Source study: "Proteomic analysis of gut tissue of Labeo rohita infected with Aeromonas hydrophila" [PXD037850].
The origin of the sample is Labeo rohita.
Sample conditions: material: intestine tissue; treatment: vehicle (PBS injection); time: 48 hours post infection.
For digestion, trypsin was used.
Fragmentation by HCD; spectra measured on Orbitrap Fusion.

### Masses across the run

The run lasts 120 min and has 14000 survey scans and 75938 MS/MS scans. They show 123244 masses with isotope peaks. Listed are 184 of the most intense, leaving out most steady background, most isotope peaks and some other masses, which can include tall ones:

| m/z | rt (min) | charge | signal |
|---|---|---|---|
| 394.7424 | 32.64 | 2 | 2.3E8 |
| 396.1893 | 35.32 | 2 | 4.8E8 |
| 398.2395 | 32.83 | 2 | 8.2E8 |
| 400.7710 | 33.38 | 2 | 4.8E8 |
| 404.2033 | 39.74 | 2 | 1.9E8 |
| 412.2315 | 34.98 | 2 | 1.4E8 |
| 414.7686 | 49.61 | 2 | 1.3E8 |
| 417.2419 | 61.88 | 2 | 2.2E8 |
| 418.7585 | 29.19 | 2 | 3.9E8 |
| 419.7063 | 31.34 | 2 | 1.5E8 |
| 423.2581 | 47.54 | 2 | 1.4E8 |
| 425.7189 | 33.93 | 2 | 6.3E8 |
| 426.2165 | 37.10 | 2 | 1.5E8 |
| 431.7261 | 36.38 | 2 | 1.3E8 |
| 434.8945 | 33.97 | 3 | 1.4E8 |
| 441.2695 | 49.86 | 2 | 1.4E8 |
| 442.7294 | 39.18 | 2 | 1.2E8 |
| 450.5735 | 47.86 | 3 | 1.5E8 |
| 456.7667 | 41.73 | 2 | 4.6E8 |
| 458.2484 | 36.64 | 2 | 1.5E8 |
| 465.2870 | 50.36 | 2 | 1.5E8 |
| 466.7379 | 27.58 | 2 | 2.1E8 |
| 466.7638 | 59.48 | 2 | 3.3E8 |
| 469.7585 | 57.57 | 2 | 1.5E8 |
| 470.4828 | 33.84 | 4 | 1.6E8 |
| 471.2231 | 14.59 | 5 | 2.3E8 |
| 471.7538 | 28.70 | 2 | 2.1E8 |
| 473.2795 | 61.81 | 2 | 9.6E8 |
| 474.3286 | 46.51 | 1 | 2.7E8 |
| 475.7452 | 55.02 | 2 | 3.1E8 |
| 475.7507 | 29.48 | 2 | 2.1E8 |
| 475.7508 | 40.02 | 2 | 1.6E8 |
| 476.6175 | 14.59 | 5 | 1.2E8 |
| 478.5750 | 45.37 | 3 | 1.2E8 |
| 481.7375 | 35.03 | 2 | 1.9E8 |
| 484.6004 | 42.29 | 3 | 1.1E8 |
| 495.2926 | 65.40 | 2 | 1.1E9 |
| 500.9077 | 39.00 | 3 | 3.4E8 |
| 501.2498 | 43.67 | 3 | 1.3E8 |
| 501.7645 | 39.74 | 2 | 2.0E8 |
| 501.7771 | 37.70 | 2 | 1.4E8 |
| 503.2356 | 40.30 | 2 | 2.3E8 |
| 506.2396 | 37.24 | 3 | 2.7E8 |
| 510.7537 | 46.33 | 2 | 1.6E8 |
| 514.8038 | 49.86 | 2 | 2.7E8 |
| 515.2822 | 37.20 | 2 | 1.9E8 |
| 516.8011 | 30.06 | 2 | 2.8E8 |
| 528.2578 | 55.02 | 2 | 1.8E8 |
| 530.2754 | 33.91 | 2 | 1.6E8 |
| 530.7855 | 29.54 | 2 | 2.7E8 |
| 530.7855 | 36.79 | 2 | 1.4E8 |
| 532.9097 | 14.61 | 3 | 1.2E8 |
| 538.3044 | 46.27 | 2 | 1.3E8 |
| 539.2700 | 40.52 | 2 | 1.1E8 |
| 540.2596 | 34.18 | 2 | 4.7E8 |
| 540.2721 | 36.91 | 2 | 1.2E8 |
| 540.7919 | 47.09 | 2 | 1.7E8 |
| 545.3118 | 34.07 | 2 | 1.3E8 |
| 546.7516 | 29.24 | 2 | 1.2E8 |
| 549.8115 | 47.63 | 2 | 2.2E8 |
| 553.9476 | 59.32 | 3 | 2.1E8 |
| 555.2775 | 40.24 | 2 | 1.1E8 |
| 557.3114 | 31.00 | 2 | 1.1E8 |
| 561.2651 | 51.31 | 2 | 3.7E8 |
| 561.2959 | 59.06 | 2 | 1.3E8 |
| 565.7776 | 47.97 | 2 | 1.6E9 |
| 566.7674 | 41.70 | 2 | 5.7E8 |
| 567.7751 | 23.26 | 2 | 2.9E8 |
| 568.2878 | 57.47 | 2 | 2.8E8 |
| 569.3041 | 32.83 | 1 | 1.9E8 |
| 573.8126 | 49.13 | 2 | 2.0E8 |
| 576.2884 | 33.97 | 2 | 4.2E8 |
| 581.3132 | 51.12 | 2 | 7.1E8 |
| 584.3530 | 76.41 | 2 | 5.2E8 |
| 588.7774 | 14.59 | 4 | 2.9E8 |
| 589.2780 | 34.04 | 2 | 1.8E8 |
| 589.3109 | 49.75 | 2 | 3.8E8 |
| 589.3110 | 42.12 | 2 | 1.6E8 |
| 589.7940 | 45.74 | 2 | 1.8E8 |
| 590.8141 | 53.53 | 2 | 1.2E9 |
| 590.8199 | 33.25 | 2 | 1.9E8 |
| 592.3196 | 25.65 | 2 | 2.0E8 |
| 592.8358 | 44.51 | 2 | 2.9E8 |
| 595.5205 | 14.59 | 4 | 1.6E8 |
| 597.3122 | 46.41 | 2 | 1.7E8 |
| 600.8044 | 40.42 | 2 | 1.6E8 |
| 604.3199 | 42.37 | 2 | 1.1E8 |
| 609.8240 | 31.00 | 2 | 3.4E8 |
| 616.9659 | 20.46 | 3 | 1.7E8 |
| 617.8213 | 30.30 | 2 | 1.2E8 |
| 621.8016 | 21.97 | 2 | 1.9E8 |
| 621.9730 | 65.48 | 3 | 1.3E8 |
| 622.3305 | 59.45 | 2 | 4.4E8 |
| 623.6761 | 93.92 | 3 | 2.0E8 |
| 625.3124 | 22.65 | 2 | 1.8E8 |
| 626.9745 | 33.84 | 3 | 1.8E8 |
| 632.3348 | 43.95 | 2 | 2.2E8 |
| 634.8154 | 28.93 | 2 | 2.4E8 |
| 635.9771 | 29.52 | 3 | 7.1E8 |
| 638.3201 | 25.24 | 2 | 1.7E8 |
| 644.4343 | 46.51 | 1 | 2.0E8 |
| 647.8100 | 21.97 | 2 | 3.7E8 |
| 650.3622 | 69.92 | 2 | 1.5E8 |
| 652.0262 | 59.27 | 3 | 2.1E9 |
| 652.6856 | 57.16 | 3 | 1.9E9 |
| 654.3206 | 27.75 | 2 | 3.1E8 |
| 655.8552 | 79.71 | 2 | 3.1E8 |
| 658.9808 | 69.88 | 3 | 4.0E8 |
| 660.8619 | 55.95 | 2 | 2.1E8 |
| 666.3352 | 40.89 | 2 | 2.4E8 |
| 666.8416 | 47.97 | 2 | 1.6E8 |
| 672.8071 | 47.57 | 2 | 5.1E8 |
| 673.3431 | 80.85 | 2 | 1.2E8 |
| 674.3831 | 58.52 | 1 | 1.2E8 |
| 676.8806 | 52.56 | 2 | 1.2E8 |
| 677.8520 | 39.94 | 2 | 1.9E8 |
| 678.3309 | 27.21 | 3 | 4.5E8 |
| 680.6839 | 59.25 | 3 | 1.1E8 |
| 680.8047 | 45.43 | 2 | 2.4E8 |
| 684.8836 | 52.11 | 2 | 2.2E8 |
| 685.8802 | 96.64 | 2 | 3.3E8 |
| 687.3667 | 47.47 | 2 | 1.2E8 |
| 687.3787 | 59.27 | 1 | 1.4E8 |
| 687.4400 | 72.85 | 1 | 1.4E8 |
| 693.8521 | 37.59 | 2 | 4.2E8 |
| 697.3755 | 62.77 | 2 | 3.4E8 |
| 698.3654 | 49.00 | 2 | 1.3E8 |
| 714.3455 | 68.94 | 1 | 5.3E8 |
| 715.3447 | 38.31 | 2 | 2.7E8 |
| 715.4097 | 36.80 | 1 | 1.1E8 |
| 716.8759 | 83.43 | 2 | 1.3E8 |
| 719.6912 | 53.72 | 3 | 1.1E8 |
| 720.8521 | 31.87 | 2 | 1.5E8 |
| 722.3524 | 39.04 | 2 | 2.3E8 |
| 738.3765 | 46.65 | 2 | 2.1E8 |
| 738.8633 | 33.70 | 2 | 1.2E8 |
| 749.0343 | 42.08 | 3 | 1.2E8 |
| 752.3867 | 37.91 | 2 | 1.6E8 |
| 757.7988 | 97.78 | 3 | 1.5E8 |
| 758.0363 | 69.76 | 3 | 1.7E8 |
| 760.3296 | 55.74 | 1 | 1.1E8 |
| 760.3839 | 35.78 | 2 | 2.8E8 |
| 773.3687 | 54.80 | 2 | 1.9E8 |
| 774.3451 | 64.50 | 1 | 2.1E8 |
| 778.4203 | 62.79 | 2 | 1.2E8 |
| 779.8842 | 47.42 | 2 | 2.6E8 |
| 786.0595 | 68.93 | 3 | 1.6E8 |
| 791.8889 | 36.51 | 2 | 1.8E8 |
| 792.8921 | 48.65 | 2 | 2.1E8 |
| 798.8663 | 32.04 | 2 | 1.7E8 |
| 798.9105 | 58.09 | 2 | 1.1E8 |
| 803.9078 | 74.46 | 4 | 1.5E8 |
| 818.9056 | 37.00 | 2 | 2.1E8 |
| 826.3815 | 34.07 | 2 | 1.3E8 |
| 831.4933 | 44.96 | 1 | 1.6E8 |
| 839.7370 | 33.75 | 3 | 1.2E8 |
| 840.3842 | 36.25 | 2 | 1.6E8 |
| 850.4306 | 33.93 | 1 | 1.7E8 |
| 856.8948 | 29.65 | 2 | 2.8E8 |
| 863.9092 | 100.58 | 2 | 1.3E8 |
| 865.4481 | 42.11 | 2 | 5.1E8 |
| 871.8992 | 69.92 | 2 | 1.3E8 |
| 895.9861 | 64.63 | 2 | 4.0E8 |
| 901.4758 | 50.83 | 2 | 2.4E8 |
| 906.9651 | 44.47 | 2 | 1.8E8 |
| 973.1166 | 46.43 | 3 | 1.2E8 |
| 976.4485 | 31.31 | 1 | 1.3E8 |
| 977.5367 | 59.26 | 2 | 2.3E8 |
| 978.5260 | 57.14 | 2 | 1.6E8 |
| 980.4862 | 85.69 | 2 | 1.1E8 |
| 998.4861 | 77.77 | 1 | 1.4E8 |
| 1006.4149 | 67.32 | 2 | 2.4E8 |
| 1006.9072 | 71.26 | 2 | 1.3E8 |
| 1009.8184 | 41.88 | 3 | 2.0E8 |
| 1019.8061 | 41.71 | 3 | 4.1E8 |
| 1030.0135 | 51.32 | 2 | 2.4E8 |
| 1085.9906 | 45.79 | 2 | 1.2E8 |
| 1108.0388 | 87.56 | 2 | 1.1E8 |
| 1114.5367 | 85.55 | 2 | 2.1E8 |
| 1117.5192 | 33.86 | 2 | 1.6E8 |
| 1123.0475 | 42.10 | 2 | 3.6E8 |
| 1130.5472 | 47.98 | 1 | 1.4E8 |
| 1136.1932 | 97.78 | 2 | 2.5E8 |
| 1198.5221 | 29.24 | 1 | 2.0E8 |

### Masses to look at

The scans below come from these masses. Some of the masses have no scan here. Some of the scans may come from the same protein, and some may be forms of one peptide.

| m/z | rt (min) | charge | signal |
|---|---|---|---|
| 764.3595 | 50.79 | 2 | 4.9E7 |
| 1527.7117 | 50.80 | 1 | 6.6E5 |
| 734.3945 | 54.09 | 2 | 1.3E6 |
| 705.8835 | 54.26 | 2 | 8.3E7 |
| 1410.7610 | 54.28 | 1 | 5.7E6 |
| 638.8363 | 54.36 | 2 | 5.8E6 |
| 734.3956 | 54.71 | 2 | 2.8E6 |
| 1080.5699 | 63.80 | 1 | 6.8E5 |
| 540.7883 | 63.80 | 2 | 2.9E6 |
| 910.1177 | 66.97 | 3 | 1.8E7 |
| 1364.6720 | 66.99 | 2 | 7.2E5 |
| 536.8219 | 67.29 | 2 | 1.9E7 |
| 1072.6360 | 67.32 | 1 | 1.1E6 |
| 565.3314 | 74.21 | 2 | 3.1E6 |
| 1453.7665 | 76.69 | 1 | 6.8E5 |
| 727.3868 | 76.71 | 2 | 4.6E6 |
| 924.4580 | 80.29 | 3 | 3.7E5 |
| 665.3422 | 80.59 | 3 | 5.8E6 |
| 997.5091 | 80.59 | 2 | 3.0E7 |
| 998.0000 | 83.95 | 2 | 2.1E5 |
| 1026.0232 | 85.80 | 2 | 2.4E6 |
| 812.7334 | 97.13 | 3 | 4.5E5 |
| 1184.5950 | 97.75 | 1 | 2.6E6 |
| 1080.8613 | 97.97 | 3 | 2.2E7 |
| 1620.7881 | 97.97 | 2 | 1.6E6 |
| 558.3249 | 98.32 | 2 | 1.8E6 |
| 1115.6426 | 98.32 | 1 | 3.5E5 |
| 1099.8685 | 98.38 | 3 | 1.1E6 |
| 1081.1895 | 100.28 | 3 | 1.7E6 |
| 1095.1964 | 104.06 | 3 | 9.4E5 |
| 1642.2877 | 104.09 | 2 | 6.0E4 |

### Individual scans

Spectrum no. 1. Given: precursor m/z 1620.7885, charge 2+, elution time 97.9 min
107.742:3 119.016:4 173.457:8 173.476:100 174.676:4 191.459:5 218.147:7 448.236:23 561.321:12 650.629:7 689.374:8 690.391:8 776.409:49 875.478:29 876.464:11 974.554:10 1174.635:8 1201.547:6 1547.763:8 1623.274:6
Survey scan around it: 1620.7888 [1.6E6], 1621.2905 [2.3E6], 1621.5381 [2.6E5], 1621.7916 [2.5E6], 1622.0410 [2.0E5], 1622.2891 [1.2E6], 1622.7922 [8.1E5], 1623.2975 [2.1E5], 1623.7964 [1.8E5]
Explained peaks: {"y2": 218.15, "y4": 448.24, "y5": 561.32, "y6": 689.37, "y7": 776.41, "y8": 875.48, "y9": 974.55, "y15": 1547.76}
Best match: VGVGQYSNNANLEAEFSTDAAQVVSQITEAK - fairly confident
Source protein: Tryptophan 2,3-dioxygenase (TDO2, A0A498NRY6)

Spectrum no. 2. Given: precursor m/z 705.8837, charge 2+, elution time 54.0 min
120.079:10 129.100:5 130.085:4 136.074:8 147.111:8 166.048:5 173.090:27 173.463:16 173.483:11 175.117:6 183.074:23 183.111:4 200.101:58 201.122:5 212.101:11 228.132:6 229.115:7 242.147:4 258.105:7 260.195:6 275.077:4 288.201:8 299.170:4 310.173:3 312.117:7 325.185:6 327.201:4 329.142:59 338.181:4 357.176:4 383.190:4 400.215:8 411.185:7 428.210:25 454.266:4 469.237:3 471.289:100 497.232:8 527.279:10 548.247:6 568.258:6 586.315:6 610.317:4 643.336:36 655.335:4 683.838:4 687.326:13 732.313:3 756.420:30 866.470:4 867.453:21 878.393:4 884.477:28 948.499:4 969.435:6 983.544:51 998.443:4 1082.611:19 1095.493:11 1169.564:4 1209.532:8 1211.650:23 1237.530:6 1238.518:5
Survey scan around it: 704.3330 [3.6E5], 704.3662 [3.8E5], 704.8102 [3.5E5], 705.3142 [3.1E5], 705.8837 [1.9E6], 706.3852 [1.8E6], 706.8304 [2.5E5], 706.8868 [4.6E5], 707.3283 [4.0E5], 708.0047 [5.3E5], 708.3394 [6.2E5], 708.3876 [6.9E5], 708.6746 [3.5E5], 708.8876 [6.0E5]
Explained peaks: {"y1-H2O": 129.10, "y1-NH3": 130.09, "y1": 147.11, "b2-NH3": 183.07, "b2": 200.10, "int EV-CO": 201.12, "int PN": 212.10, "int VQ": 228.13, "int EV": 229.12, "int QL": 242.15, "int QE": 258.11, "y2": 260.20, "int QLG": 299.17, "b3-NH3": 312.12, "int PNI": 325.19, "int VVQ": 327.20, "b3": 329.14, "int QEV": 357.18, "int LGDP": 383.19, "a4": 400.22, "b4-NH3": 411.19, "b4": 428.21, "y4-NH3": 454.27, "y4": 471.29, "b5": 527.28, "y5": 586.32, "y6": 643.34, "b6": 655.34, "y7": 756.42, "y8-H2O": 866.47, "y8-NH3": 867.45, "y8": 884.48, "y9": 983.54, "y10": 1082.61, "y11": 1211.65}
Best match: AQEVVQLGDPNIK - confident
Source protein: Tryptophan 2,3-dioxygenase (TDO2, A0A498NRY6)

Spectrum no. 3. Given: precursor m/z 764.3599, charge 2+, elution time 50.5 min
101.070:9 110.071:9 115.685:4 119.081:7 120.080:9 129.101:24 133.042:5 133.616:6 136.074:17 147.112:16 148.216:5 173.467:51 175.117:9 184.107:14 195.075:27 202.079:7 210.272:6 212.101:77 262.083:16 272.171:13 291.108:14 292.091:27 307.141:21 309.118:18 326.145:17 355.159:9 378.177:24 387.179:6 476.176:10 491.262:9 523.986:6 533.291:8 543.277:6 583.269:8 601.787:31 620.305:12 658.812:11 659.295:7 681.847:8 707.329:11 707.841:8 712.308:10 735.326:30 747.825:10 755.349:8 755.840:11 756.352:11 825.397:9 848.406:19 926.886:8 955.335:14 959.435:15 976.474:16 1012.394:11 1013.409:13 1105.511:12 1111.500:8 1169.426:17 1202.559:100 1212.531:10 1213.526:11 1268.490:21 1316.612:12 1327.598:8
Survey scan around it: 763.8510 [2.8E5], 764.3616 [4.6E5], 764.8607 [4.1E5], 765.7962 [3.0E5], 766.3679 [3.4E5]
Explained peaks: {"imm(Q)": 101.07, "y1-H2O": 129.10, "imm(C(cam))": 133.04, "y1": 147.11, "a2": 184.11, "b2-NH3": 195.08, "b2": 212.10, "y2": 307.14, "b3-NH3": 309.12, "b3": 326.15, "int PEQ": 355.16, "y3": 378.18, "y4": 491.26, "int PEQID": 583.27, "y10++": 601.79, "y5": 620.31, "y11++": 658.81, "y12++": 707.33, "int PEQIDE": 712.31, "y6": 735.33, "precursor-H2O++": 755.35, "precursor-NH3++": 755.84, "y7": 848.41, "y8-NH3": 959.44, "y8": 976.47, "y9": 1105.51, "y10": 1202.56, "y11": 1316.61}
Best match: NPNPEQIDEIAC[Carbamidomethyl]K - confident
Source protein: Tryptophan 2,3-dioxygenase (TDO2, A0A498NRY6)
Looks chimeric with: TC[Carbamidomethyl]VDVDEC[Carbamidomethyl]MMNR (2+), giving y1 175.12, b2 262.08, b4 476.18, y7 955.34, y9 1169.43, y10 1268.49

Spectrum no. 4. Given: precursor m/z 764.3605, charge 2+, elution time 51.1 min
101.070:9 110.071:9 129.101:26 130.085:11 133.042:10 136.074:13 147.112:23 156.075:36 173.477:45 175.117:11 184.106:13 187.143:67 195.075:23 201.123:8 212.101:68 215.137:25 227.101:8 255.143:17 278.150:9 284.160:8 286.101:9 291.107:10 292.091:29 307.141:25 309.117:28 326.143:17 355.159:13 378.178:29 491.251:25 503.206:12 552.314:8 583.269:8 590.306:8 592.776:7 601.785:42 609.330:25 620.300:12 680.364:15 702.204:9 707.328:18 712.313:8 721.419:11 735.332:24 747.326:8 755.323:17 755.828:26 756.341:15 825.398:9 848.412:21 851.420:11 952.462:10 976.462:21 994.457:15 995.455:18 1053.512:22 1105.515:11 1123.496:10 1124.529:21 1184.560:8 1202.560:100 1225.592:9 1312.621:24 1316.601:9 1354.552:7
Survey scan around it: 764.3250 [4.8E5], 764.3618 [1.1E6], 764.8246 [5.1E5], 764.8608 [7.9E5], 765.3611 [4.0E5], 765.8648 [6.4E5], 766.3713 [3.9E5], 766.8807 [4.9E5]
The same precursor as scan 3. The peaks in common include scan 3's y6, y7, y8, y9, y10, y10++, y11 and y12++.
Explained peaks: {"imm(Q)": 101.07, "y1-H2O": 129.10, "y1-NH3": 130.09, "imm(C(cam))": 133.04, "y1": 147.11, "a2": 184.11, "b2-NH3": 195.08, "b2": 212.10, "int PE": 227.10, "y2": 307.14, "b3-NH3": 309.12, "b3": 326.14, "int PEQ": 355.16, "y3": 378.18, "int PEQID": 583.27, "y10-H2O++": 592.78, "y10++": 601.79, "y5": 620.30, "y12++": 707.33, "int PEQIDE": 712.31, "y6": 735.33, "y7": 848.41, "y8": 976.46, "y9": 1105.52, "y10-H2O": 1184.56, "y10": 1202.56, "y11": 1316.60}
Best match: NPNPEQIDEIAC[Carbamidomethyl]K - confident
Source protein: Tryptophan 2,3-dioxygenase (TDO2, A0A498NRY6)

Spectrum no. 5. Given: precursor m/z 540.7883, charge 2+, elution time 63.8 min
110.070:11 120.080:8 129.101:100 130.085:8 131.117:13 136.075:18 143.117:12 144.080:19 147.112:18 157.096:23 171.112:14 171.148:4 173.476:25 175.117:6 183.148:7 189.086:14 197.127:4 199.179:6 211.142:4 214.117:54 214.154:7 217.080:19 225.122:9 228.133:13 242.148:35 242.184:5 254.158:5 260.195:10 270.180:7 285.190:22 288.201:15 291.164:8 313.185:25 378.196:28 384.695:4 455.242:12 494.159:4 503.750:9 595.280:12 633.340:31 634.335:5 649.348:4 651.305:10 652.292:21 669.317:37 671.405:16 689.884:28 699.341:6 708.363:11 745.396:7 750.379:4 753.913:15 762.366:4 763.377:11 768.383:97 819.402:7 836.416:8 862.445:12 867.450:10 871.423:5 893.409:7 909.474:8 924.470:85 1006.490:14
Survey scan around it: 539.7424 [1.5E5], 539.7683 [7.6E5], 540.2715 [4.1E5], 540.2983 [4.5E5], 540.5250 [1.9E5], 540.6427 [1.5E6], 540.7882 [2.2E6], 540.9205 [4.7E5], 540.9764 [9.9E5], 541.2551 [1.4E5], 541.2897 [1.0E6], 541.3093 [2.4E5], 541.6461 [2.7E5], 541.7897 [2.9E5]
Explained peaks: {"a1": 129.10, "y1-NH3": 130.09, "imm(Y)": 136.08, "y1": 147.11, "b1": 157.10, "b2": 214.12, "int VQ": 228.13, "a3": 285.19, "y3": 291.16, "b3": 313.19, "y4": 378.20, "y7++": 384.70, "y6-H2O": 651.31, "y6-NH3": 652.29, "y6": 669.32, "y7-H2O": 750.38, "y7": 768.38, "y8": 867.45, "y9": 924.47}
Best match: [Carbamyl]-IGVVQYSGSK - fairly confident
Source protein: Tryptophan 2,3-dioxygenase (TDO2, A0A498NRY6)

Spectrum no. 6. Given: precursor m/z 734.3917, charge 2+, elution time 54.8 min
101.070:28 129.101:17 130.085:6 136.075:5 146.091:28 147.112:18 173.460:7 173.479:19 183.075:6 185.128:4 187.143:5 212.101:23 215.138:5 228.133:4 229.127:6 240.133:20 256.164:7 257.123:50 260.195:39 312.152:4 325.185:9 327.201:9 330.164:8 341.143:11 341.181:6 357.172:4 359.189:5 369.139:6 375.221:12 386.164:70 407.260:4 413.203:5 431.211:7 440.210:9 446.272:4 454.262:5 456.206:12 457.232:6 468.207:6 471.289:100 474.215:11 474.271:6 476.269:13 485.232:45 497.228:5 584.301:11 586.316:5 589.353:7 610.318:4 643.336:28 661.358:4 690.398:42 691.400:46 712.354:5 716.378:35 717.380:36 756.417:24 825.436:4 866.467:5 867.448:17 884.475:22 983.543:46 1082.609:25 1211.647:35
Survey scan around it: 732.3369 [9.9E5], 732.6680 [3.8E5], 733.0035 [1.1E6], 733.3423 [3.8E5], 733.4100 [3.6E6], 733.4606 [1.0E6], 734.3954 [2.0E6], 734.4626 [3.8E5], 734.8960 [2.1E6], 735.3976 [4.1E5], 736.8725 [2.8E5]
Against scan 2, this peptide measures about 57.02 Da heavier. The peaks in common include scan 2's y4, y5, y6, y7, y8, y9, y10 and y11. Moved by the same mass: that scan's b2 to 257.12, b3 to 386.16, b4 to 485.23, b5 to 584.30, b6 to 712.35.
Explained peaks: {"a1": 101.07, "y1-H2O": 129.10, "y1-NH3": 130.09, "y1": 147.11, "int PN": 212.10, "int VQ": 228.13, "a2": 229.13, "b2": 257.12, "y2": 260.20, "int PNI": 325.19, "int VVQ": 327.20, "int QEV": 357.17, "b3-NH3": 369.14, "b3": 386.16, "int DPNI": 440.21, "y4-NH3": 454.26, "b4-NH3": 468.21, "y4": 471.29, "b4": 485.23, "b5": 584.30, "y5": 586.32, "y6": 643.34, "y12-H2O++": 661.36, "b6": 712.35, "y7": 756.42, "b7": 825.44, "y8-H2O": 866.47, "y8-NH3": 867.45, "y8": 884.48, "y9": 983.54, "y10": 1082.61, "y11": 1211.65}
Best match: [Carbamidomethyl]-AQEVVQLGDPNIK - leaning
Source protein: Tryptophan 2,3-dioxygenase (TDO2, A0A498NRY6), if the peptide is right

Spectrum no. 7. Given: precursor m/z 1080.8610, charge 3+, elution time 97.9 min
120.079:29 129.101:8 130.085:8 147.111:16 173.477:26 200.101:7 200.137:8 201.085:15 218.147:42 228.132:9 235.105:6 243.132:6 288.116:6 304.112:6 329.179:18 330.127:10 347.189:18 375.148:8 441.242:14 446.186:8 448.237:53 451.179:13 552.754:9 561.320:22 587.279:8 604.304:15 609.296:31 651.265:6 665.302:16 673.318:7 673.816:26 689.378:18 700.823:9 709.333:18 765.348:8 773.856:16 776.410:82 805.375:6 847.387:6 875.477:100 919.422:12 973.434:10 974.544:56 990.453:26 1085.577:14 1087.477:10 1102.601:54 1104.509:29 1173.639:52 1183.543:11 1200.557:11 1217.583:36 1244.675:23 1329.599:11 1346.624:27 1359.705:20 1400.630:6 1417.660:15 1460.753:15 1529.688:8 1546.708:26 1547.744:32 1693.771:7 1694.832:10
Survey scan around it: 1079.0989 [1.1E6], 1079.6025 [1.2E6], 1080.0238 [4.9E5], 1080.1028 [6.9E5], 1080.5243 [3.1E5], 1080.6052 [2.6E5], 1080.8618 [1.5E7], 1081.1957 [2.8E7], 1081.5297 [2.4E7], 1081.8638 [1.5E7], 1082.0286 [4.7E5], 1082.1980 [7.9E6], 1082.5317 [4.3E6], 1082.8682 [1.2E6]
The same neutral mass as scan 1, at another charge and at about the same time. Recurring here: scan 1's y2, y4, y5, y6, y7, y8 and y9.
Explained peaks: {"imm(F)": 120.08, "a2": 129.10, "y1-NH3": 130.09, "y1": 147.11, "int AQ": 200.10, "y2-H2O": 200.14, "int EA": 201.09, "y2": 218.15, "int NL": 228.13, "int FS": 235.11, "int LE": 243.13, "int TDA": 288.12, "int STD": 304.11, "y3-H2O": 329.18, "int EAE": 330.13, "y3": 347.19, "int STDA": 375.15, "b5": 441.24, "y4": 448.24, "int FSTD": 451.18, "y5": 561.32, "b6-NH3": 587.28, "b6": 604.30, "y6": 689.38, "y7": 776.41, "b8": 805.38, "y8": 875.48, "b9": 919.42, "b10-NH3": 973.43, "y9": 974.54, "b10": 990.45, "y10-NH3": 1085.58, "b11-NH3": 1087.48, "y10": 1102.60, "y11": 1173.64, "b12-NH3": 1200.56, "b12": 1217.58, "y12": 1244.68, "b13-NH3": 1329.60, "b13": 1346.62, "y13": 1359.71, "b14-NH3": 1400.63, "b14": 1417.66, "y14": 1460.75, "b15-NH3": 1529.69, "b15": 1546.71, "b16": 1693.77, "y16": 1694.83}
Best match: VGVGQYSNNANLEAEFSTDAAQVVSQITEAK - confident
Source protein: Tryptophan 2,3-dioxygenase (TDO2, A0A498NRY6)

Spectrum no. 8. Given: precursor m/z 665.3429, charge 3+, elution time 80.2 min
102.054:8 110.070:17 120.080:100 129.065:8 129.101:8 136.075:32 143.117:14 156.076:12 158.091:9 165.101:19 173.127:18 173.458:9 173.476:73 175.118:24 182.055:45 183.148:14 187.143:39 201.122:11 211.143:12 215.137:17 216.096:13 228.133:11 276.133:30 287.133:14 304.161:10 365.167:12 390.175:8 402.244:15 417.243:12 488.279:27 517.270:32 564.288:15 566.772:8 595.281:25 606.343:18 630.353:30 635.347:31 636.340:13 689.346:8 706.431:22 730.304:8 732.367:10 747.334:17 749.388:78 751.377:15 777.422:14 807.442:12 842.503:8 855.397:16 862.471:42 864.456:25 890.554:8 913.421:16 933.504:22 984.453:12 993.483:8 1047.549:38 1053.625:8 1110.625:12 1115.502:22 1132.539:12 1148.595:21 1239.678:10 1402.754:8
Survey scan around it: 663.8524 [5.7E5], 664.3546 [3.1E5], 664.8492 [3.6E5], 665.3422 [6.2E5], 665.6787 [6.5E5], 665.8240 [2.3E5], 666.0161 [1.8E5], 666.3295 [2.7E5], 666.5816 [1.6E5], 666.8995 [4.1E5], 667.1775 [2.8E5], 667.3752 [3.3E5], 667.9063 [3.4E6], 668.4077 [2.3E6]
Explained peaks: {"imm(E)": 102.05, "imm(F)": 120.08, "int AG": 129.07, "y1-NH3": 158.09, "int VT-CO": 173.13, "y1": 175.12, "int VT": 201.12, "int TN": 216.10, "int QV": 228.13, "b2": 276.13, "y2-NH3": 287.13, "y2": 304.16, "b3": 390.18, "y3": 417.24, "y4": 488.28, "y5": 635.35, "b7-NH3": 730.30, "y6-NH3": 732.37, "b7": 747.33, "y6": 749.39, "y7": 862.47, "y8": 933.50, "y9": 1047.55, "b11-NH3": 1115.50, "b11": 1132.54, "y10": 1148.60}
Best match: FQNAGTQVTNALNFAIER - confident
Source protein: Tryptophan 2,3-dioxygenase (TDO2, A0A498NRY6)

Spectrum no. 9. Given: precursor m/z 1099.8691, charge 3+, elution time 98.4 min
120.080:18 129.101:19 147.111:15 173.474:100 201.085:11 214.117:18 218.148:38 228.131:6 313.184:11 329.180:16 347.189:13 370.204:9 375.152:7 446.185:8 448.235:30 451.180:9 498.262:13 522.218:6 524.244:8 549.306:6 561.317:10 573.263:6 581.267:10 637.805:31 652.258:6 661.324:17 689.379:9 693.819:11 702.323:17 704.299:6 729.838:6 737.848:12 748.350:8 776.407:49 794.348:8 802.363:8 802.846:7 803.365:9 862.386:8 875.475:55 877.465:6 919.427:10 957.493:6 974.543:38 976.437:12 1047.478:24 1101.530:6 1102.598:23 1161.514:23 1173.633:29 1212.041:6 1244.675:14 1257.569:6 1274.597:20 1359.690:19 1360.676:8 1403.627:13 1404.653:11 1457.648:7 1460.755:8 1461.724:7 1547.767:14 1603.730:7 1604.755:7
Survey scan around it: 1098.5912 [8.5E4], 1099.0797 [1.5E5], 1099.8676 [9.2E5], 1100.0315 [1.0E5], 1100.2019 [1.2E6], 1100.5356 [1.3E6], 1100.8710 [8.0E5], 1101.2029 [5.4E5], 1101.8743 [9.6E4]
Explained peaks: {"imm(F)": 120.08, "a1": 129.10, "y1": 147.11, "int EA": 201.09, "b2": 214.12, "y2": 218.15, "int NL": 228.13, "b3": 313.18, "y3-H2O": 329.18, "y3": 347.19, "b4": 370.20, "y4": 448.24, "int FSTD": 451.18, "b5": 498.26, "y5": 561.32, "b6": 661.32, "y6": 689.38, "b7": 748.35, "y7": 776.41, "y8": 875.48, "y9": 974.54, "b9": 976.44, "b10": 1047.48, "y10": 1102.60, "b11": 1161.51, "y11": 1173.63, "y12": 1244.68, "b12-NH3": 1257.57, "b12": 1274.60, "y13": 1359.69, "b13": 1403.63, "b14-NH3": 1457.65, "y14": 1460.76, "y15": 1547.77, "b15": 1603.73}
Best match: [Carbamidomethyl]-VGVGQYSNNANLEAEFSTDAAQVVSQITEAK - tentative
Source protein: Tryptophan 2,3-dioxygenase (TDO2, A0A498NRY6), if the peptide is right

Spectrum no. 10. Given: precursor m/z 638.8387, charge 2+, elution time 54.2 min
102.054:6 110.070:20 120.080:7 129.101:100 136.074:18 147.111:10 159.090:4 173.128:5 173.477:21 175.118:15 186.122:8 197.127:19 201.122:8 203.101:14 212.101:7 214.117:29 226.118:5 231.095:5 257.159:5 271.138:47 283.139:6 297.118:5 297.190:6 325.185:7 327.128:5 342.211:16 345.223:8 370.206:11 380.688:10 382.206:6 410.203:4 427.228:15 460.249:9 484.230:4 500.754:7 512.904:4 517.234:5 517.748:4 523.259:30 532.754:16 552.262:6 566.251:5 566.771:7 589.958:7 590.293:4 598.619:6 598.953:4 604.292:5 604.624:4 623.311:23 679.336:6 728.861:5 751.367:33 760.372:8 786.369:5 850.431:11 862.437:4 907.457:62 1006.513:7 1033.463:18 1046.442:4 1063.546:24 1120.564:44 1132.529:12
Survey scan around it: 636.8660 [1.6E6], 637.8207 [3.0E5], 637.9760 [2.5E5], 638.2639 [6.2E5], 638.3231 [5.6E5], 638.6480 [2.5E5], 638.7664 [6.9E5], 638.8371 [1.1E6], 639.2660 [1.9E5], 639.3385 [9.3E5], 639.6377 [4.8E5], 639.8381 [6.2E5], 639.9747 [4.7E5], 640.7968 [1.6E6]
Explained peaks: {"a1": 129.10, "imm(Y)": 136.07, "y1": 175.12, "a2": 186.12, "b2": 214.12, "b3": 271.14, "a4": 342.21, "b4": 370.21, "b5": 427.23, "y4": 523.26, "y6": 751.37, "y7": 850.43, "y8": 907.46, "y10": 1063.55, "y11": 1120.56}
Best match: [Carbamidomethyl]-VGGVGVIDYANR - fairly confident
Source protein: Tryptophan 2,3-dioxygenase (TDO2, A0A498NRY6)

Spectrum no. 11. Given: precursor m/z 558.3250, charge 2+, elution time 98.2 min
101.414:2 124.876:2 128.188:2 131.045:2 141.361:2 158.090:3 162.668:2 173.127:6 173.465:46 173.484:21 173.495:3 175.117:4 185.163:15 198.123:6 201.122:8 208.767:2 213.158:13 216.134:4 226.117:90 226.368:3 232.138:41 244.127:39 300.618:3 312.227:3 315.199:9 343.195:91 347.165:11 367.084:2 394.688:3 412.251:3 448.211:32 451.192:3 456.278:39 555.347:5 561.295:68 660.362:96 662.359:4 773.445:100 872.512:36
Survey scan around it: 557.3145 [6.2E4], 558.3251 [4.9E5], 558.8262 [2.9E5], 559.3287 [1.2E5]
Explained peaks: {"b1": 131.05, "y1-NH3": 158.09, "y1": 175.12, "int IV-CO": 185.16, "int IV": 213.16, "a2": 216.13, "b2-H2O": 226.12, "y2": 232.14, "b2": 244.13, "int VLV": 312.23, "a3": 315.20, "b3": 343.20, "y3": 347.17, "y4": 448.21, "b4": 456.28, "b5": 555.35, "y5": 561.30, "y6": 660.36, "y7": 773.45, "y8": 872.51}
Best match: [Carbamyl]-SIVLVLTDGR - fairly confident
Source protein: Tryptophan 2,3-dioxygenase (TDO2, A0A498NRY6)

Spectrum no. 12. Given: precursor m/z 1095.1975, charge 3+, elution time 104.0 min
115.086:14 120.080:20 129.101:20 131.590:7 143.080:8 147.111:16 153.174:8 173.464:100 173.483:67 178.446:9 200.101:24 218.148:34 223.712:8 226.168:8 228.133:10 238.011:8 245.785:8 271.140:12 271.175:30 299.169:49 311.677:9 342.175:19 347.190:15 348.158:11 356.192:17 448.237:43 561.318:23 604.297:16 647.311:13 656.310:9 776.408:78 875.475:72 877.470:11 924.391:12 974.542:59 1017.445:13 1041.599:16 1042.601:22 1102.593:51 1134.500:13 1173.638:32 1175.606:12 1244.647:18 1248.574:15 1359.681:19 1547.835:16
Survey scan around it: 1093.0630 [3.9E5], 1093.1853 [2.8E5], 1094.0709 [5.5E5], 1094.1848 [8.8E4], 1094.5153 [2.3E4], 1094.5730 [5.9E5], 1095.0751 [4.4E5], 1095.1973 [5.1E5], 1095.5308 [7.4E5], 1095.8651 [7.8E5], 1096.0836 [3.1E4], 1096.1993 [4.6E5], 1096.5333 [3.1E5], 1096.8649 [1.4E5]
Against scan 1, the neutral mass is about 43.01 Da heavier. Recurring here: that scan's y2, y4, y5, y7, y8 and y9.
Explained peaks: {"a1": 115.09, "imm(F)": 120.08, "y1-H2O": 129.10, "b1": 143.08, "y1": 147.11, "b2": 200.10, "y2": 218.15, "int NL": 228.13, "int AAQ": 271.14, "a3": 271.18, "b3": 299.17, "int GVGQ": 342.18, "y3": 347.19, "b4": 356.19, "y4": 448.24, "y5": 561.32, "b6": 647.31, "y7": 776.41, "y8": 875.48, "y9": 974.54, "y10": 1102.59, "y11": 1173.64}
Best match: [Carbamyl]-VGVGQYSNNANLEAEFSTDAAQVVSQITEAK - fairly confident
Source protein: Tryptophan 2,3-dioxygenase (TDO2, A0A498NRY6)

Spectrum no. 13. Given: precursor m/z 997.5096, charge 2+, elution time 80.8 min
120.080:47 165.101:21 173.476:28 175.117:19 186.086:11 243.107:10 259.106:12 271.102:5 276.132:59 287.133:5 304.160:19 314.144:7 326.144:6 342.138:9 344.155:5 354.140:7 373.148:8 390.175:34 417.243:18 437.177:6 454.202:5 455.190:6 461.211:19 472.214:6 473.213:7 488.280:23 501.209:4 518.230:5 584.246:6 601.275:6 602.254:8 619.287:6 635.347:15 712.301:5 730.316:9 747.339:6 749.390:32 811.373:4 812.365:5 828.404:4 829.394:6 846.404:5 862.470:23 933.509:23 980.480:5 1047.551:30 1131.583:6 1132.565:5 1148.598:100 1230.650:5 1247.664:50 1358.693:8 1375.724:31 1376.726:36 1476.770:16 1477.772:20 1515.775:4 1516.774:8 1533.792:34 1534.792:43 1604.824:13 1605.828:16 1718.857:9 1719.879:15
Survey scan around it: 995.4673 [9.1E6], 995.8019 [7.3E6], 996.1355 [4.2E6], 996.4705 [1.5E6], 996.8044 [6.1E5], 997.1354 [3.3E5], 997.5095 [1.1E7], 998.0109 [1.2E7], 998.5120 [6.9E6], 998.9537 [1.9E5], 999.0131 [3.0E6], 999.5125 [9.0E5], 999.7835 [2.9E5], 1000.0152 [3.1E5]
The same neutral mass as scan 8, at another charge. The peaks in common include scan 8's y3, y4, y5, y6, y7, y8, y9 and y10.
Explained peaks: {"imm(F)": 120.08, "y1": 175.12, "int NA": 186.09, "int QN": 243.11, "b2-NH3": 259.11, "b2": 276.13, "y2-NH3": 287.13, "y2": 304.16, "int QNA": 314.14, "int NAGT": 344.16, "b3-NH3": 373.15, "b3": 390.18, "y3": 417.24, "b4": 461.21, "y4": 488.28, "b5-NH3": 501.21, "b5": 518.23, "b6-H2O": 601.28, "b6-NH3": 602.25, "y5": 635.35, "b7-NH3": 730.32, "b7": 747.34, "y6": 749.39, "b8": 846.40, "y7": 862.47, "y8": 933.51, "y9": 1047.55, "y10": 1148.60, "y11-NH3": 1230.65, "y11": 1247.66, "y12-NH3": 1358.69, "y12": 1375.72, "y12 M+1": 1376.73, "y13": 1476.77, "y13 M+1": 1477.77, "y14-H2O": 1515.78, "y14-NH3": 1516.77, "y14": 1533.79, "y14 M+1": 1534.79, "y15": 1604.82, "y15 M+1": 1605.83, "y16": 1718.86}
Best match: FQNAGTQVTNALNFAIER - confident
Source protein: Tryptophan 2,3-dioxygenase (TDO2, A0A498NRY6)

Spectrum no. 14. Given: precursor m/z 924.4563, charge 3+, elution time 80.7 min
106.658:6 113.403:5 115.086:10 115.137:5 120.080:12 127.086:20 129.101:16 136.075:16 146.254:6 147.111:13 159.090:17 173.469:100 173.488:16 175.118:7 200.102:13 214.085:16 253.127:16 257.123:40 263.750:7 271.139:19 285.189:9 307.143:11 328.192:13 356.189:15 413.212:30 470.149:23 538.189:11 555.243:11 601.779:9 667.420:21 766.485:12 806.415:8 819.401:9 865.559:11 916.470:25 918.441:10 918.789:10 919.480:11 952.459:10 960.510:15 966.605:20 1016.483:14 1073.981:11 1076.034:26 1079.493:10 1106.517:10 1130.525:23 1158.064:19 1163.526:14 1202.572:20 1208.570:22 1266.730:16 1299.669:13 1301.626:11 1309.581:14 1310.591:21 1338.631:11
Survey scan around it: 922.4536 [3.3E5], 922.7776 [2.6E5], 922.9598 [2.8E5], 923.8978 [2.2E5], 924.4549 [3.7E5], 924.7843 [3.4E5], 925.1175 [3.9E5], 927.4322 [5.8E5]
Explained peaks: {"a1": 115.09, "y1-H2O": 129.10, "imm(Y)": 136.08, "y1": 147.11, "b2": 200.10, "b3": 257.12, "int GGVG": 271.14, "y2": 307.14, "b4": 356.19, "b5": 413.21, "y10++": 601.78, "precursor-H2O+++": 918.44, "precursor-NH3+++": 918.79, "y17++": 1016.48, "y18++": 1073.98, "y19++": 1130.53, "y10": 1202.57, "y21++": 1208.57}
Best match: [Carbamyl]-VGGVGVIDYANRNPNPEQIDEIAC[Carbamidomethyl]K - tentative
Source protein: Tryptophan 2,3-dioxygenase (TDO2, A0A498NRY6), if the peptide is right

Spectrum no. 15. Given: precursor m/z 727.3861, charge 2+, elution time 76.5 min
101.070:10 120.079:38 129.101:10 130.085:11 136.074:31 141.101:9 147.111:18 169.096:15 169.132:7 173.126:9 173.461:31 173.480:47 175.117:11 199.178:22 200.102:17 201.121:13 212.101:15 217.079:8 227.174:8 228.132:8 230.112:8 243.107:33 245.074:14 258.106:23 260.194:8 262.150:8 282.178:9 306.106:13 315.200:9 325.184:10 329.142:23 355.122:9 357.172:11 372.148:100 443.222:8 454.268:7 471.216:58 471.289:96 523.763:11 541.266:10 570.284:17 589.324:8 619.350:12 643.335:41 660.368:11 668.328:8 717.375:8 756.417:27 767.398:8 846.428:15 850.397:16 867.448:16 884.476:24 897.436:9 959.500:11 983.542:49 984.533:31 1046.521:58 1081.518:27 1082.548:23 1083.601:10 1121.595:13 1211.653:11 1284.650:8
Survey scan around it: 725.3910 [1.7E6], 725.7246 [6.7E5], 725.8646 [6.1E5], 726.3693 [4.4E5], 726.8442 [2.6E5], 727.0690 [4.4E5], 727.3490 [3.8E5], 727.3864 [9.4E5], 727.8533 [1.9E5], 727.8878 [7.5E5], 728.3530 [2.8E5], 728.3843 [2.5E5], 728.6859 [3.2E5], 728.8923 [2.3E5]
Against scan 2, this peptide measures about 43.00 Da heavier. The peaks in common include scan 2's y1, y2, y4, y6, y7, y8, y9 and y11. Shifted by that mass: scan 2's b2 to 243.11, b3 to 372.15, b4 to 471.22, b5 to 570.28.
Explained peaks: {"imm(Q)": 101.07, "y1-H2O": 129.10, "y1-NH3": 130.09, "y1": 147.11, "int PN": 212.10, "int VQ": 228.13, "int QE-CO": 230.11, "b2": 243.11, "int QE": 258.11, "y2": 260.19, "int PNI": 325.18, "b3-NH3": 355.12, "int QEV": 357.17, "b3": 372.15, "a4": 443.22, "b4": 471.22, "y4": 471.29, "b5": 570.28, "y6": 643.34, "y7": 756.42, "y8-NH3": 867.45, "y8": 884.48, "y9": 983.54, "y11": 1211.65}
Best match: [Carbamyl]-AQEVVQLGDPNIK - fairly confident
Source protein: Tryptophan 2,3-dioxygenase (TDO2, A0A498NRY6)

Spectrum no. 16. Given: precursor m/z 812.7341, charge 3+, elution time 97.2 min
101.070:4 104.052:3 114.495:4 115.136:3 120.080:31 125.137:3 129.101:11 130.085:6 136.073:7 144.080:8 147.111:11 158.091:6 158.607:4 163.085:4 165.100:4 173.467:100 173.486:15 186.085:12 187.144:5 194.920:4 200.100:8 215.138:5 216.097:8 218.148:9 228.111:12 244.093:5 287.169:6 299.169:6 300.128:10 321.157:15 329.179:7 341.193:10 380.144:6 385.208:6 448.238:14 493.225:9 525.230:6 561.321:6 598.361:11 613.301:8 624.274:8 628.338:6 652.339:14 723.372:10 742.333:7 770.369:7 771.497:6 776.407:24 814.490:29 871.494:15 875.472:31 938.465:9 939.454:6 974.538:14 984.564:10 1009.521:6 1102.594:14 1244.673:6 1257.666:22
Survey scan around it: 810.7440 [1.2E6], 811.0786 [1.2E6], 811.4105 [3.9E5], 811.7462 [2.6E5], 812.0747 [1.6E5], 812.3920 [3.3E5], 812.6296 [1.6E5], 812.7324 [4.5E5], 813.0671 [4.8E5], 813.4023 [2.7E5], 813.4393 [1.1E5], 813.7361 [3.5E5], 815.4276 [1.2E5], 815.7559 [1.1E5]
Against scan 7, this peptide measures about 804.38 Da lighter. Recurring here: that scan's y2, y4, y5, y7, y8, y9, y10 and y12. Moved by the same mass: scan 7's b15 to 742.33 (b7 here).
Explained peaks: {"imm(Q)": 101.07, "imm(F)": 120.08, "y1-H2O": 129.10, "y1-NH3": 130.09, "y1": 147.11, "a2": 158.09, "b2": 186.09, "y2": 218.15, "int ANL": 299.17, "b3": 300.13, "y3-H2O": 329.18, "y4": 448.24, "b5-NH3": 525.23, "y5": 561.32, "b6": 613.30, "b7": 742.33, "y7": 776.41, "y8": 875.47, "y18-NH3++": 939.45, "y9": 974.54, "y10": 1102.59, "y12": 1244.67}
Best match: NANLEAEFSTDAAQVVSQITEAK - confident
Source protein: Tryptophan 2,3-dioxygenase (TDO2, A0A498NRY6)

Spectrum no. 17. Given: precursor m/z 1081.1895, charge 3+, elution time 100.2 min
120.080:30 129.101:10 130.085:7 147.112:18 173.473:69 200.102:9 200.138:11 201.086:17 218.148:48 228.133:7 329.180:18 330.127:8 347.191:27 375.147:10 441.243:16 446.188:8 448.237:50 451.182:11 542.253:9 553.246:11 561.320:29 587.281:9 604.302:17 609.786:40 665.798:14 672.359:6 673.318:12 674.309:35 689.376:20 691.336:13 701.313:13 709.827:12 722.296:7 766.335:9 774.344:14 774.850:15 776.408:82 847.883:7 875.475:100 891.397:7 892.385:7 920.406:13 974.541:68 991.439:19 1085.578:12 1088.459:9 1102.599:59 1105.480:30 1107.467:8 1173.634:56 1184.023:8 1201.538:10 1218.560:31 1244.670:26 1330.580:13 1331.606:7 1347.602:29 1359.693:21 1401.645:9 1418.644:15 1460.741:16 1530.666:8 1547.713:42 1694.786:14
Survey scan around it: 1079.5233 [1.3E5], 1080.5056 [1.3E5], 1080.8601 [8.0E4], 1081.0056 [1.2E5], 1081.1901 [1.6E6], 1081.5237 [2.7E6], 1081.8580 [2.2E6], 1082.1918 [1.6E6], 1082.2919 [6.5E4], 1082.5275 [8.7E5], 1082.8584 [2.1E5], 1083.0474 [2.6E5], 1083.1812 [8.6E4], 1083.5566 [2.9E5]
Against scan 1, this peptide measures about 0.98 Da heavier. The peaks in common include scan 1's y2, y4, y5, y6, y7, y8 and y9.
Explained peaks: {"imm(F)": 120.08, "a2": 129.10, "y1-NH3": 130.09, "y1": 147.11, "int AQ": 200.10, "y2-H2O": 200.14, "int EA": 201.09, "y2": 218.15, "int NL": 228.13, "y3-H2O": 329.18, "int EAE": 330.13, "y3": 347.19, "int STDA": 375.15, "b5": 441.24, "y4": 448.24, "int FSTD": 451.18, "y5": 561.32, "b6-NH3": 587.28, "b6": 604.30, "y6-NH3": 672.36, "b7-H2O": 673.32, "b7-NH3": 674.31, "y6": 689.38, "b7": 691.34, "y7": 776.41, "y8": 875.48, "b9": 920.41, "y9": 974.54, "b10": 991.44, "y10-NH3": 1085.58, "b11-NH3": 1088.46, "y10": 1102.60, "b11": 1105.48, "y11": 1173.63, "b12-NH3": 1201.54, "b12": 1218.56, "y12": 1244.67, "b13-NH3": 1330.58, "b13": 1347.60, "y13": 1359.69, "b14": 1418.64, "y14": 1460.74, "b15-NH3": 1530.67}
Best match: VGVGQYSNN[Deamidated]ANLEAEFSTDAAQVVSQITEAK - leaning; or VGVGQYSN[Deamidated]NANLEAEFSTDAAQVVSQITEAK - doubtful
Source protein: Tryptophan 2,3-dioxygenase (TDO2, A0A498NRY6)

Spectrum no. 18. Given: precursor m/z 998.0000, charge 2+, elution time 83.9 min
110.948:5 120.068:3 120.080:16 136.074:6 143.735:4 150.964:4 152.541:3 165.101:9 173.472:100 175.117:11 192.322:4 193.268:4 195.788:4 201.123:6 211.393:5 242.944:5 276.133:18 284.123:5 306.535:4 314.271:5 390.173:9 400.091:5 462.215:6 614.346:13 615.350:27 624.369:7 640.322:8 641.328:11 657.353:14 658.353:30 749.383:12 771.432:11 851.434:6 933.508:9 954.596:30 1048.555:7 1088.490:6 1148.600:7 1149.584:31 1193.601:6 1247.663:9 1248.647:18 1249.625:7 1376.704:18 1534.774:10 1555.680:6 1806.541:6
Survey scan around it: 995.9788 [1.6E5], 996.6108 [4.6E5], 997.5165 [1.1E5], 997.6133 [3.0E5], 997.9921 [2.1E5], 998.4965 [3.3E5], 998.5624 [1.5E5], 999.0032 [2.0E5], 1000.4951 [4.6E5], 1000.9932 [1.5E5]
Compared with scan 8, this peptide measures about 0.98 Da heavier. Recurring here: that scan's b2, b3, y1, y6 and y8. Shifted by that mass: scan 8's y10 to 1149.58.
Explained peaks: {"imm(F)": 120.08, "y1": 175.12, "b2": 276.13, "b3": 390.17, "y6": 749.38, "y16-H2O++": 851.43, "y8": 933.51, "y10": 1149.58, "y11": 1248.65, "y12": 1376.70, "y14": 1534.77}
Best match: FQNAGTQVTN[Deamidated]ALNFAIER - fairly confident
Source protein: Tryptophan 2,3-dioxygenase (TDO2, A0A498NRY6)

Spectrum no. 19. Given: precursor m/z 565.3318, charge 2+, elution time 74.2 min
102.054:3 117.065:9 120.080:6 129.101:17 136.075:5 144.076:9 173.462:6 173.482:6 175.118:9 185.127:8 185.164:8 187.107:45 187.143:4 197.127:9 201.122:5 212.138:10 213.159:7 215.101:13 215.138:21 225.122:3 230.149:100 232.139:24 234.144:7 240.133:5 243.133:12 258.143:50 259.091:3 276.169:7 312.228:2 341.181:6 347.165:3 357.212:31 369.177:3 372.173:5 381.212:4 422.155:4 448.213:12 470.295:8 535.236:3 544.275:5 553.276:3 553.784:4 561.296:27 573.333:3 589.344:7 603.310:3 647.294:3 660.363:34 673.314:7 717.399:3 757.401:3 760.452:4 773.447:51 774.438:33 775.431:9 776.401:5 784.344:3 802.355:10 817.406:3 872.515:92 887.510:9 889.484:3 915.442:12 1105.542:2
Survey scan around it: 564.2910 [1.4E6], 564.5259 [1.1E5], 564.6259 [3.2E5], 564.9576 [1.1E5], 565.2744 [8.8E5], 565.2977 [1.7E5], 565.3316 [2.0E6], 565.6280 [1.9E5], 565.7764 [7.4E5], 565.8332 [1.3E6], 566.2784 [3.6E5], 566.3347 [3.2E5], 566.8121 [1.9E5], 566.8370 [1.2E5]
Relative to scan 11, the neutral mass is about 14.01 Da heavier. Shared peaks include scan 11's y1, y2, y3, y4, y5, y6, y7 and y8. Shifted by that mass: scan 11's b2 to 258.14, b3 to 357.21, b4 to 470.30.
Explained peaks: {"a1": 117.07, "y1": 175.12, "int IV-CO": 185.16, "int LT-CO": 187.14, "int LT-H2O": 197.13, "int IV": 213.16, "int LT": 215.14, "a2": 230.15, "y2": 232.14, "b2-H2O": 240.13, "b2": 258.14, "int VLV": 312.23, "y3": 347.17, "b3": 357.21, "y4": 448.21, "b4": 470.30, "y5-NH3": 544.28, "y5": 561.30, "y6": 660.36, "y7": 773.45, "y8": 872.52}
Best match: [Carbamidomethyl]-SIVLVLTDGR - leaning
Source protein: Tryptophan 2,3-dioxygenase (TDO2, A0A498NRY6), if the peptide is right

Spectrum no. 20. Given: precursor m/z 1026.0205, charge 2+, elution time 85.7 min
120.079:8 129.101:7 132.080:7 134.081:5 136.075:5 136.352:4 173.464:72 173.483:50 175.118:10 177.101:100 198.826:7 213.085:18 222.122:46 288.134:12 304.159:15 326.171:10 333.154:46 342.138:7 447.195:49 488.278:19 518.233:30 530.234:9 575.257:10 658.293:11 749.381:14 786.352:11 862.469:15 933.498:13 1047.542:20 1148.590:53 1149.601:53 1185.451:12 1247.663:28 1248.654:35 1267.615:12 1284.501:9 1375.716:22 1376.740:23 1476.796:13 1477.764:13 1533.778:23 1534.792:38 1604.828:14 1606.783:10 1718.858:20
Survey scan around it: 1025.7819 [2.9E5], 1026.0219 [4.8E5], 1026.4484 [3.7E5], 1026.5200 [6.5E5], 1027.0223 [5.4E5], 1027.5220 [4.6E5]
Relative to scan 8, this peptide measures about 57.02 Da heavier. Shared peaks include scan 8's y1, y2, y4, y6, y7, y8, y9 and y10. Shifted by that mass: that scan's b2 to 333.15, b3 to 447.20.
Explained peaks: {"imm(F)": 120.08, "y1": 175.12, "a1": 177.10, "y2": 304.16, "b2": 333.15, "b3": 447.20, "y4": 488.28, "b4": 518.23, "b5": 575.26, "b6-H2O": 658.29, "y6": 749.38, "b7-H2O": 786.35, "y7": 862.47, "y8": 933.50, "y9": 1047.54, "y10": 1148.59, "y10 M+1": 1149.60, "y11": 1247.66, "y12": 1375.72, "y13": 1476.80, "y14": 1533.78, "y14 M+1": 1534.79, "y15": 1604.83, "y16": 1718.86}
Best match: [Carbamidomethyl]-FQNAGTQVTNALNFAIER - leaning
Source protein: Tryptophan 2,3-dioxygenase (TDO2, A0A498NRY6), if the peptide is right

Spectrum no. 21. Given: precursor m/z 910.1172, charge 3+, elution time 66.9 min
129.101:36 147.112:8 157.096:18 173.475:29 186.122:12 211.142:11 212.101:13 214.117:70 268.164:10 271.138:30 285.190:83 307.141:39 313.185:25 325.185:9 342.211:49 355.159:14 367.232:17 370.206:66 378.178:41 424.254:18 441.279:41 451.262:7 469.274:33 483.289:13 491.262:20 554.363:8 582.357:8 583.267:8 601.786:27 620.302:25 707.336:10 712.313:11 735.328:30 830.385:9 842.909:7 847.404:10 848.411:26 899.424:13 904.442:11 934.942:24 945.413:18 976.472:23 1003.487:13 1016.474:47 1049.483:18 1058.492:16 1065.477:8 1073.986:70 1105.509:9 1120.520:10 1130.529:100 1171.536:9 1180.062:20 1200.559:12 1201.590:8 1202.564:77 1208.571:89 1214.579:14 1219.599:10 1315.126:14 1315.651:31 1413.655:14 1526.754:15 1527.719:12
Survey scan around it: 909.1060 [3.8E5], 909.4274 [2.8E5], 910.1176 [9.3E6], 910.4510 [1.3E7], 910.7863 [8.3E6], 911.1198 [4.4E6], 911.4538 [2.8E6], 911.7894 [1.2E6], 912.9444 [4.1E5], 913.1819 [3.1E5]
Compared with scan 4, the neutral mass is about 1200.62 Da heavier. Recurring here: scan 4's y5, y6, y7, y8, y9, y10, y10++ and y12++. Shifted by that mass: scan 4's b3 to 1526.75 (b15 here).
Explained peaks: {"a2": 129.10, "y1": 147.11, "b2": 157.10, "a3": 186.12, "int NP": 212.10, "b3": 214.12, "int GGVG": 271.14, "a4": 285.19, "y2": 307.14, "b4": 313.19, "a5": 342.21, "int PEQ": 355.16, "b5": 370.21, "y3": 378.18, "a6": 441.28, "b6-H2O": 451.26, "b6": 469.27, "y4": 491.26, "a7": 554.36, "b7": 582.36, "int PEQID": 583.27, "y10++": 601.79, "y5": 620.30, "y12++": 707.34, "int PEQIDE": 712.31, "y6": 735.33, "y7": 848.41, "y15++": 899.42, "precursor-NH3+++": 904.44, "y16++": 934.94, "y8": 976.47, "y17++": 1016.47, "y18-NH3++": 1065.48, "y18++": 1073.99, "y9": 1105.51, "y19++": 1130.53, "y20++": 1180.06, "y10": 1202.56, "y21++": 1208.57, "y24++": 1315.13, "y12": 1413.66, "b15": 1526.75}
Best match: VGGVGVIDYANRNPNPEQIDEIAC[Carbamidomethyl]K - confident
Source protein: Tryptophan 2,3-dioxygenase (TDO2, A0A498NRY6)

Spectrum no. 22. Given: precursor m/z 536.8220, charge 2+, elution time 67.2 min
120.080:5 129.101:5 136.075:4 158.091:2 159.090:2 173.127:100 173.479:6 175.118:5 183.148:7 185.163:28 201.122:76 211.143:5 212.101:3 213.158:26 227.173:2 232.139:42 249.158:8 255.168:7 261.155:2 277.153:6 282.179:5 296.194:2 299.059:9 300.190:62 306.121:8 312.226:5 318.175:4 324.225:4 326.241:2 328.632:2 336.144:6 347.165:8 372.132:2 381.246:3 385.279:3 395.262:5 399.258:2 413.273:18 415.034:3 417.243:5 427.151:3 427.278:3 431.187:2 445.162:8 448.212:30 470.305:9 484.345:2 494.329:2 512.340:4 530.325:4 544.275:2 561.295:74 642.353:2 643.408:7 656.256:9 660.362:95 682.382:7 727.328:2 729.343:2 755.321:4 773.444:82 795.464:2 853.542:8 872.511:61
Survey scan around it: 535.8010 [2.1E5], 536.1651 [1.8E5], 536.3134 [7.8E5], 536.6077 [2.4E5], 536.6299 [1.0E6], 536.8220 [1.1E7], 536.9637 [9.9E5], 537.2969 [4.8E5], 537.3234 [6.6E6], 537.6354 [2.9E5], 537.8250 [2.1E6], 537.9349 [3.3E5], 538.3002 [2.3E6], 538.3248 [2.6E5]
Relative to scan 11, this peptide measures about 43.01 Da lighter. The peaks in common include that scan's y1, y2, y3, y4, y5, y6, y7 and y8. Shifted by that mass: that scan's b2 to 201.12, b3 to 300.19, b4 to 413.27, b5 to 512.34.
Explained peaks: {"y1-NH3": 158.09, "a2": 173.13, "y1": 175.12, "int IV-CO": 185.16, "b2": 201.12, "int IV": 213.16, "y2": 232.14, "b3-H2O": 282.18, "b3": 300.19, "int VLV": 312.23, "int IVL": 326.24, "y3": 347.17, "a4": 385.28, "b4-H2O": 395.26, "b4": 413.27, "y4-NH3": 431.19, "y4": 448.21, "a5": 484.35, "b5-H2O": 494.33, "b5": 512.34, "y5": 561.30, "y6-H2O": 642.35, "y6": 660.36, "y7": 773.44, "y8": 872.51}
Best match: SIVLVLTDGR - confident
Source protein: Tryptophan 2,3-dioxygenase (TDO2, A0A498NRY6)

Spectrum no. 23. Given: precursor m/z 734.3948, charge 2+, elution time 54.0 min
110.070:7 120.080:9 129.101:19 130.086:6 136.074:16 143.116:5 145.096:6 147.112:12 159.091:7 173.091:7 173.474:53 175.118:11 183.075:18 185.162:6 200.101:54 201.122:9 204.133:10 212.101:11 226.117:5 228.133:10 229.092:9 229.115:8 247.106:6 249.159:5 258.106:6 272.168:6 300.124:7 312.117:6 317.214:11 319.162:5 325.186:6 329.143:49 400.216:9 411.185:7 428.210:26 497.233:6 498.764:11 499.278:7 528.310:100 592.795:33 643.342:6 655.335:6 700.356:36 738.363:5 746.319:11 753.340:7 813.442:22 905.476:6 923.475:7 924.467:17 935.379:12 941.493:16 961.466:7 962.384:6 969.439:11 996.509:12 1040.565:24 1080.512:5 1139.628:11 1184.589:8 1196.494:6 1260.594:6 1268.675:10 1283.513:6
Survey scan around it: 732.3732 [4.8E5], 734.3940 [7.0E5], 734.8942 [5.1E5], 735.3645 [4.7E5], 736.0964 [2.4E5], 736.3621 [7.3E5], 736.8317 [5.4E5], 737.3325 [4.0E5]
Explained peaks: no assignments
Best match: unidentified

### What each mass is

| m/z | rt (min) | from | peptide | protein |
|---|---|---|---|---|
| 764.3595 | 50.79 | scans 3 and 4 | NPNPEQIDEIAC[Carbamidomethyl]K | TDO2 |
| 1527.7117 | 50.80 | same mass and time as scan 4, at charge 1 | NPNPEQIDEIAC[Carbamidomethyl]K | TDO2 |
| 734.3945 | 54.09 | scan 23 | no label | - |
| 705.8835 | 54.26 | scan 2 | AQEVVQLGDPNIK | TDO2 |
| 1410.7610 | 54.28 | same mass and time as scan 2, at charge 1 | AQEVVQLGDPNIK | TDO2 |
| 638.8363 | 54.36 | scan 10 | [Carbamidomethyl]-VGGVGVIDYANR | TDO2 |
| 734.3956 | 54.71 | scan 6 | [Carbamidomethyl]-AQEVVQLGDPNIK (uncertain) | TDO2, if the peptide is right |
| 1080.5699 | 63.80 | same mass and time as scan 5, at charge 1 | [Carbamyl]-IGVVQYSGSK | TDO2 |
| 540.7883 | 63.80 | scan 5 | [Carbamyl]-IGVVQYSGSK | TDO2 |
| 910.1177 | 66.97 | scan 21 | VGGVGVIDYANRNPNPEQIDEIAC[Carbamidomethyl]K | TDO2 |
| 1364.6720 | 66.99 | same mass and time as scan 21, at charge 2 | VGGVGVIDYANRNPNPEQIDEIAC[Carbamidomethyl]K | TDO2 |
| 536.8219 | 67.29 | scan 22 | SIVLVLTDGR | TDO2 |
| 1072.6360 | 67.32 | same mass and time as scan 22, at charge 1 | SIVLVLTDGR | TDO2 |
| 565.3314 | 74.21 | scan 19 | [Carbamidomethyl]-SIVLVLTDGR (uncertain) | TDO2, if the peptide is right |
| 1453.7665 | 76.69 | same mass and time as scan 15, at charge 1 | [Carbamyl]-AQEVVQLGDPNIK | TDO2 |
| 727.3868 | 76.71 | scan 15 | [Carbamyl]-AQEVVQLGDPNIK | TDO2 |
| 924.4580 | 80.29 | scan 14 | [Carbamyl]-VGGVGVIDYANRNPNPEQIDEIAC[Carbamidomethyl]K (only a guess) | TDO2, if the peptide is right |
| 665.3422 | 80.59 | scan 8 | FQNAGTQVTNALNFAIER | TDO2 |
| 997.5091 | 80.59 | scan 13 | FQNAGTQVTNALNFAIER | TDO2 |
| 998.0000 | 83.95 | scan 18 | FQNAGTQVTN[Deamidated]ALNFAIER | TDO2 |
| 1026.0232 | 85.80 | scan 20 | [Carbamidomethyl]-FQNAGTQVTNALNFAIER (uncertain) | TDO2, if the peptide is right |
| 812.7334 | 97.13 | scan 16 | NANLEAEFSTDAAQVVSQITEAK | TDO2 |
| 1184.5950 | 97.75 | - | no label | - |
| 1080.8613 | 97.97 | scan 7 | VGVGQYSNNANLEAEFSTDAAQVVSQITEAK | TDO2 |
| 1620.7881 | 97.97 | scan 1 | VGVGQYSNNANLEAEFSTDAAQVVSQITEAK | TDO2 |
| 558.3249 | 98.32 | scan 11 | [Carbamyl]-SIVLVLTDGR | TDO2 |
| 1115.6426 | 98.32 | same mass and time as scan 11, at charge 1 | [Carbamyl]-SIVLVLTDGR | TDO2 |
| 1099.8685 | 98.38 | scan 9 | [Carbamidomethyl]-VGVGQYSNNANLEAEFSTDAAQVVSQITEAK (only a guess) | TDO2, if the peptide is right |
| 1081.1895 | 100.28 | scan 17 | VGVGQYSNN[Deamidated]ANLEAEFSTDAAQVVSQITEAK (site uncertain) | TDO2 |
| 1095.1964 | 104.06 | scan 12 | [Carbamyl]-VGVGQYSNNANLEAEFSTDAAQVVSQITEAK | TDO2 |
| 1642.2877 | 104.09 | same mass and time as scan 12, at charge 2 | [Carbamyl]-VGVGQYSNNANLEAEFSTDAAQVVSQITEAK | TDO2 |

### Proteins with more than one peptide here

- Scans 1, 2, 3, 4, 5, 7, 8, 10, 11, 12, 13, 15, 16, 17, 18, 21 and 22: 9 peptides of Tryptophan 2,3-dioxygenase (TDO2, A0A498NRY6). These scans cover residues 924-946, 987-996, 1016-1040 and 1132-1180 of its 1278 residues. Scans 6, 9, 14, 19 and 20 may belong here too.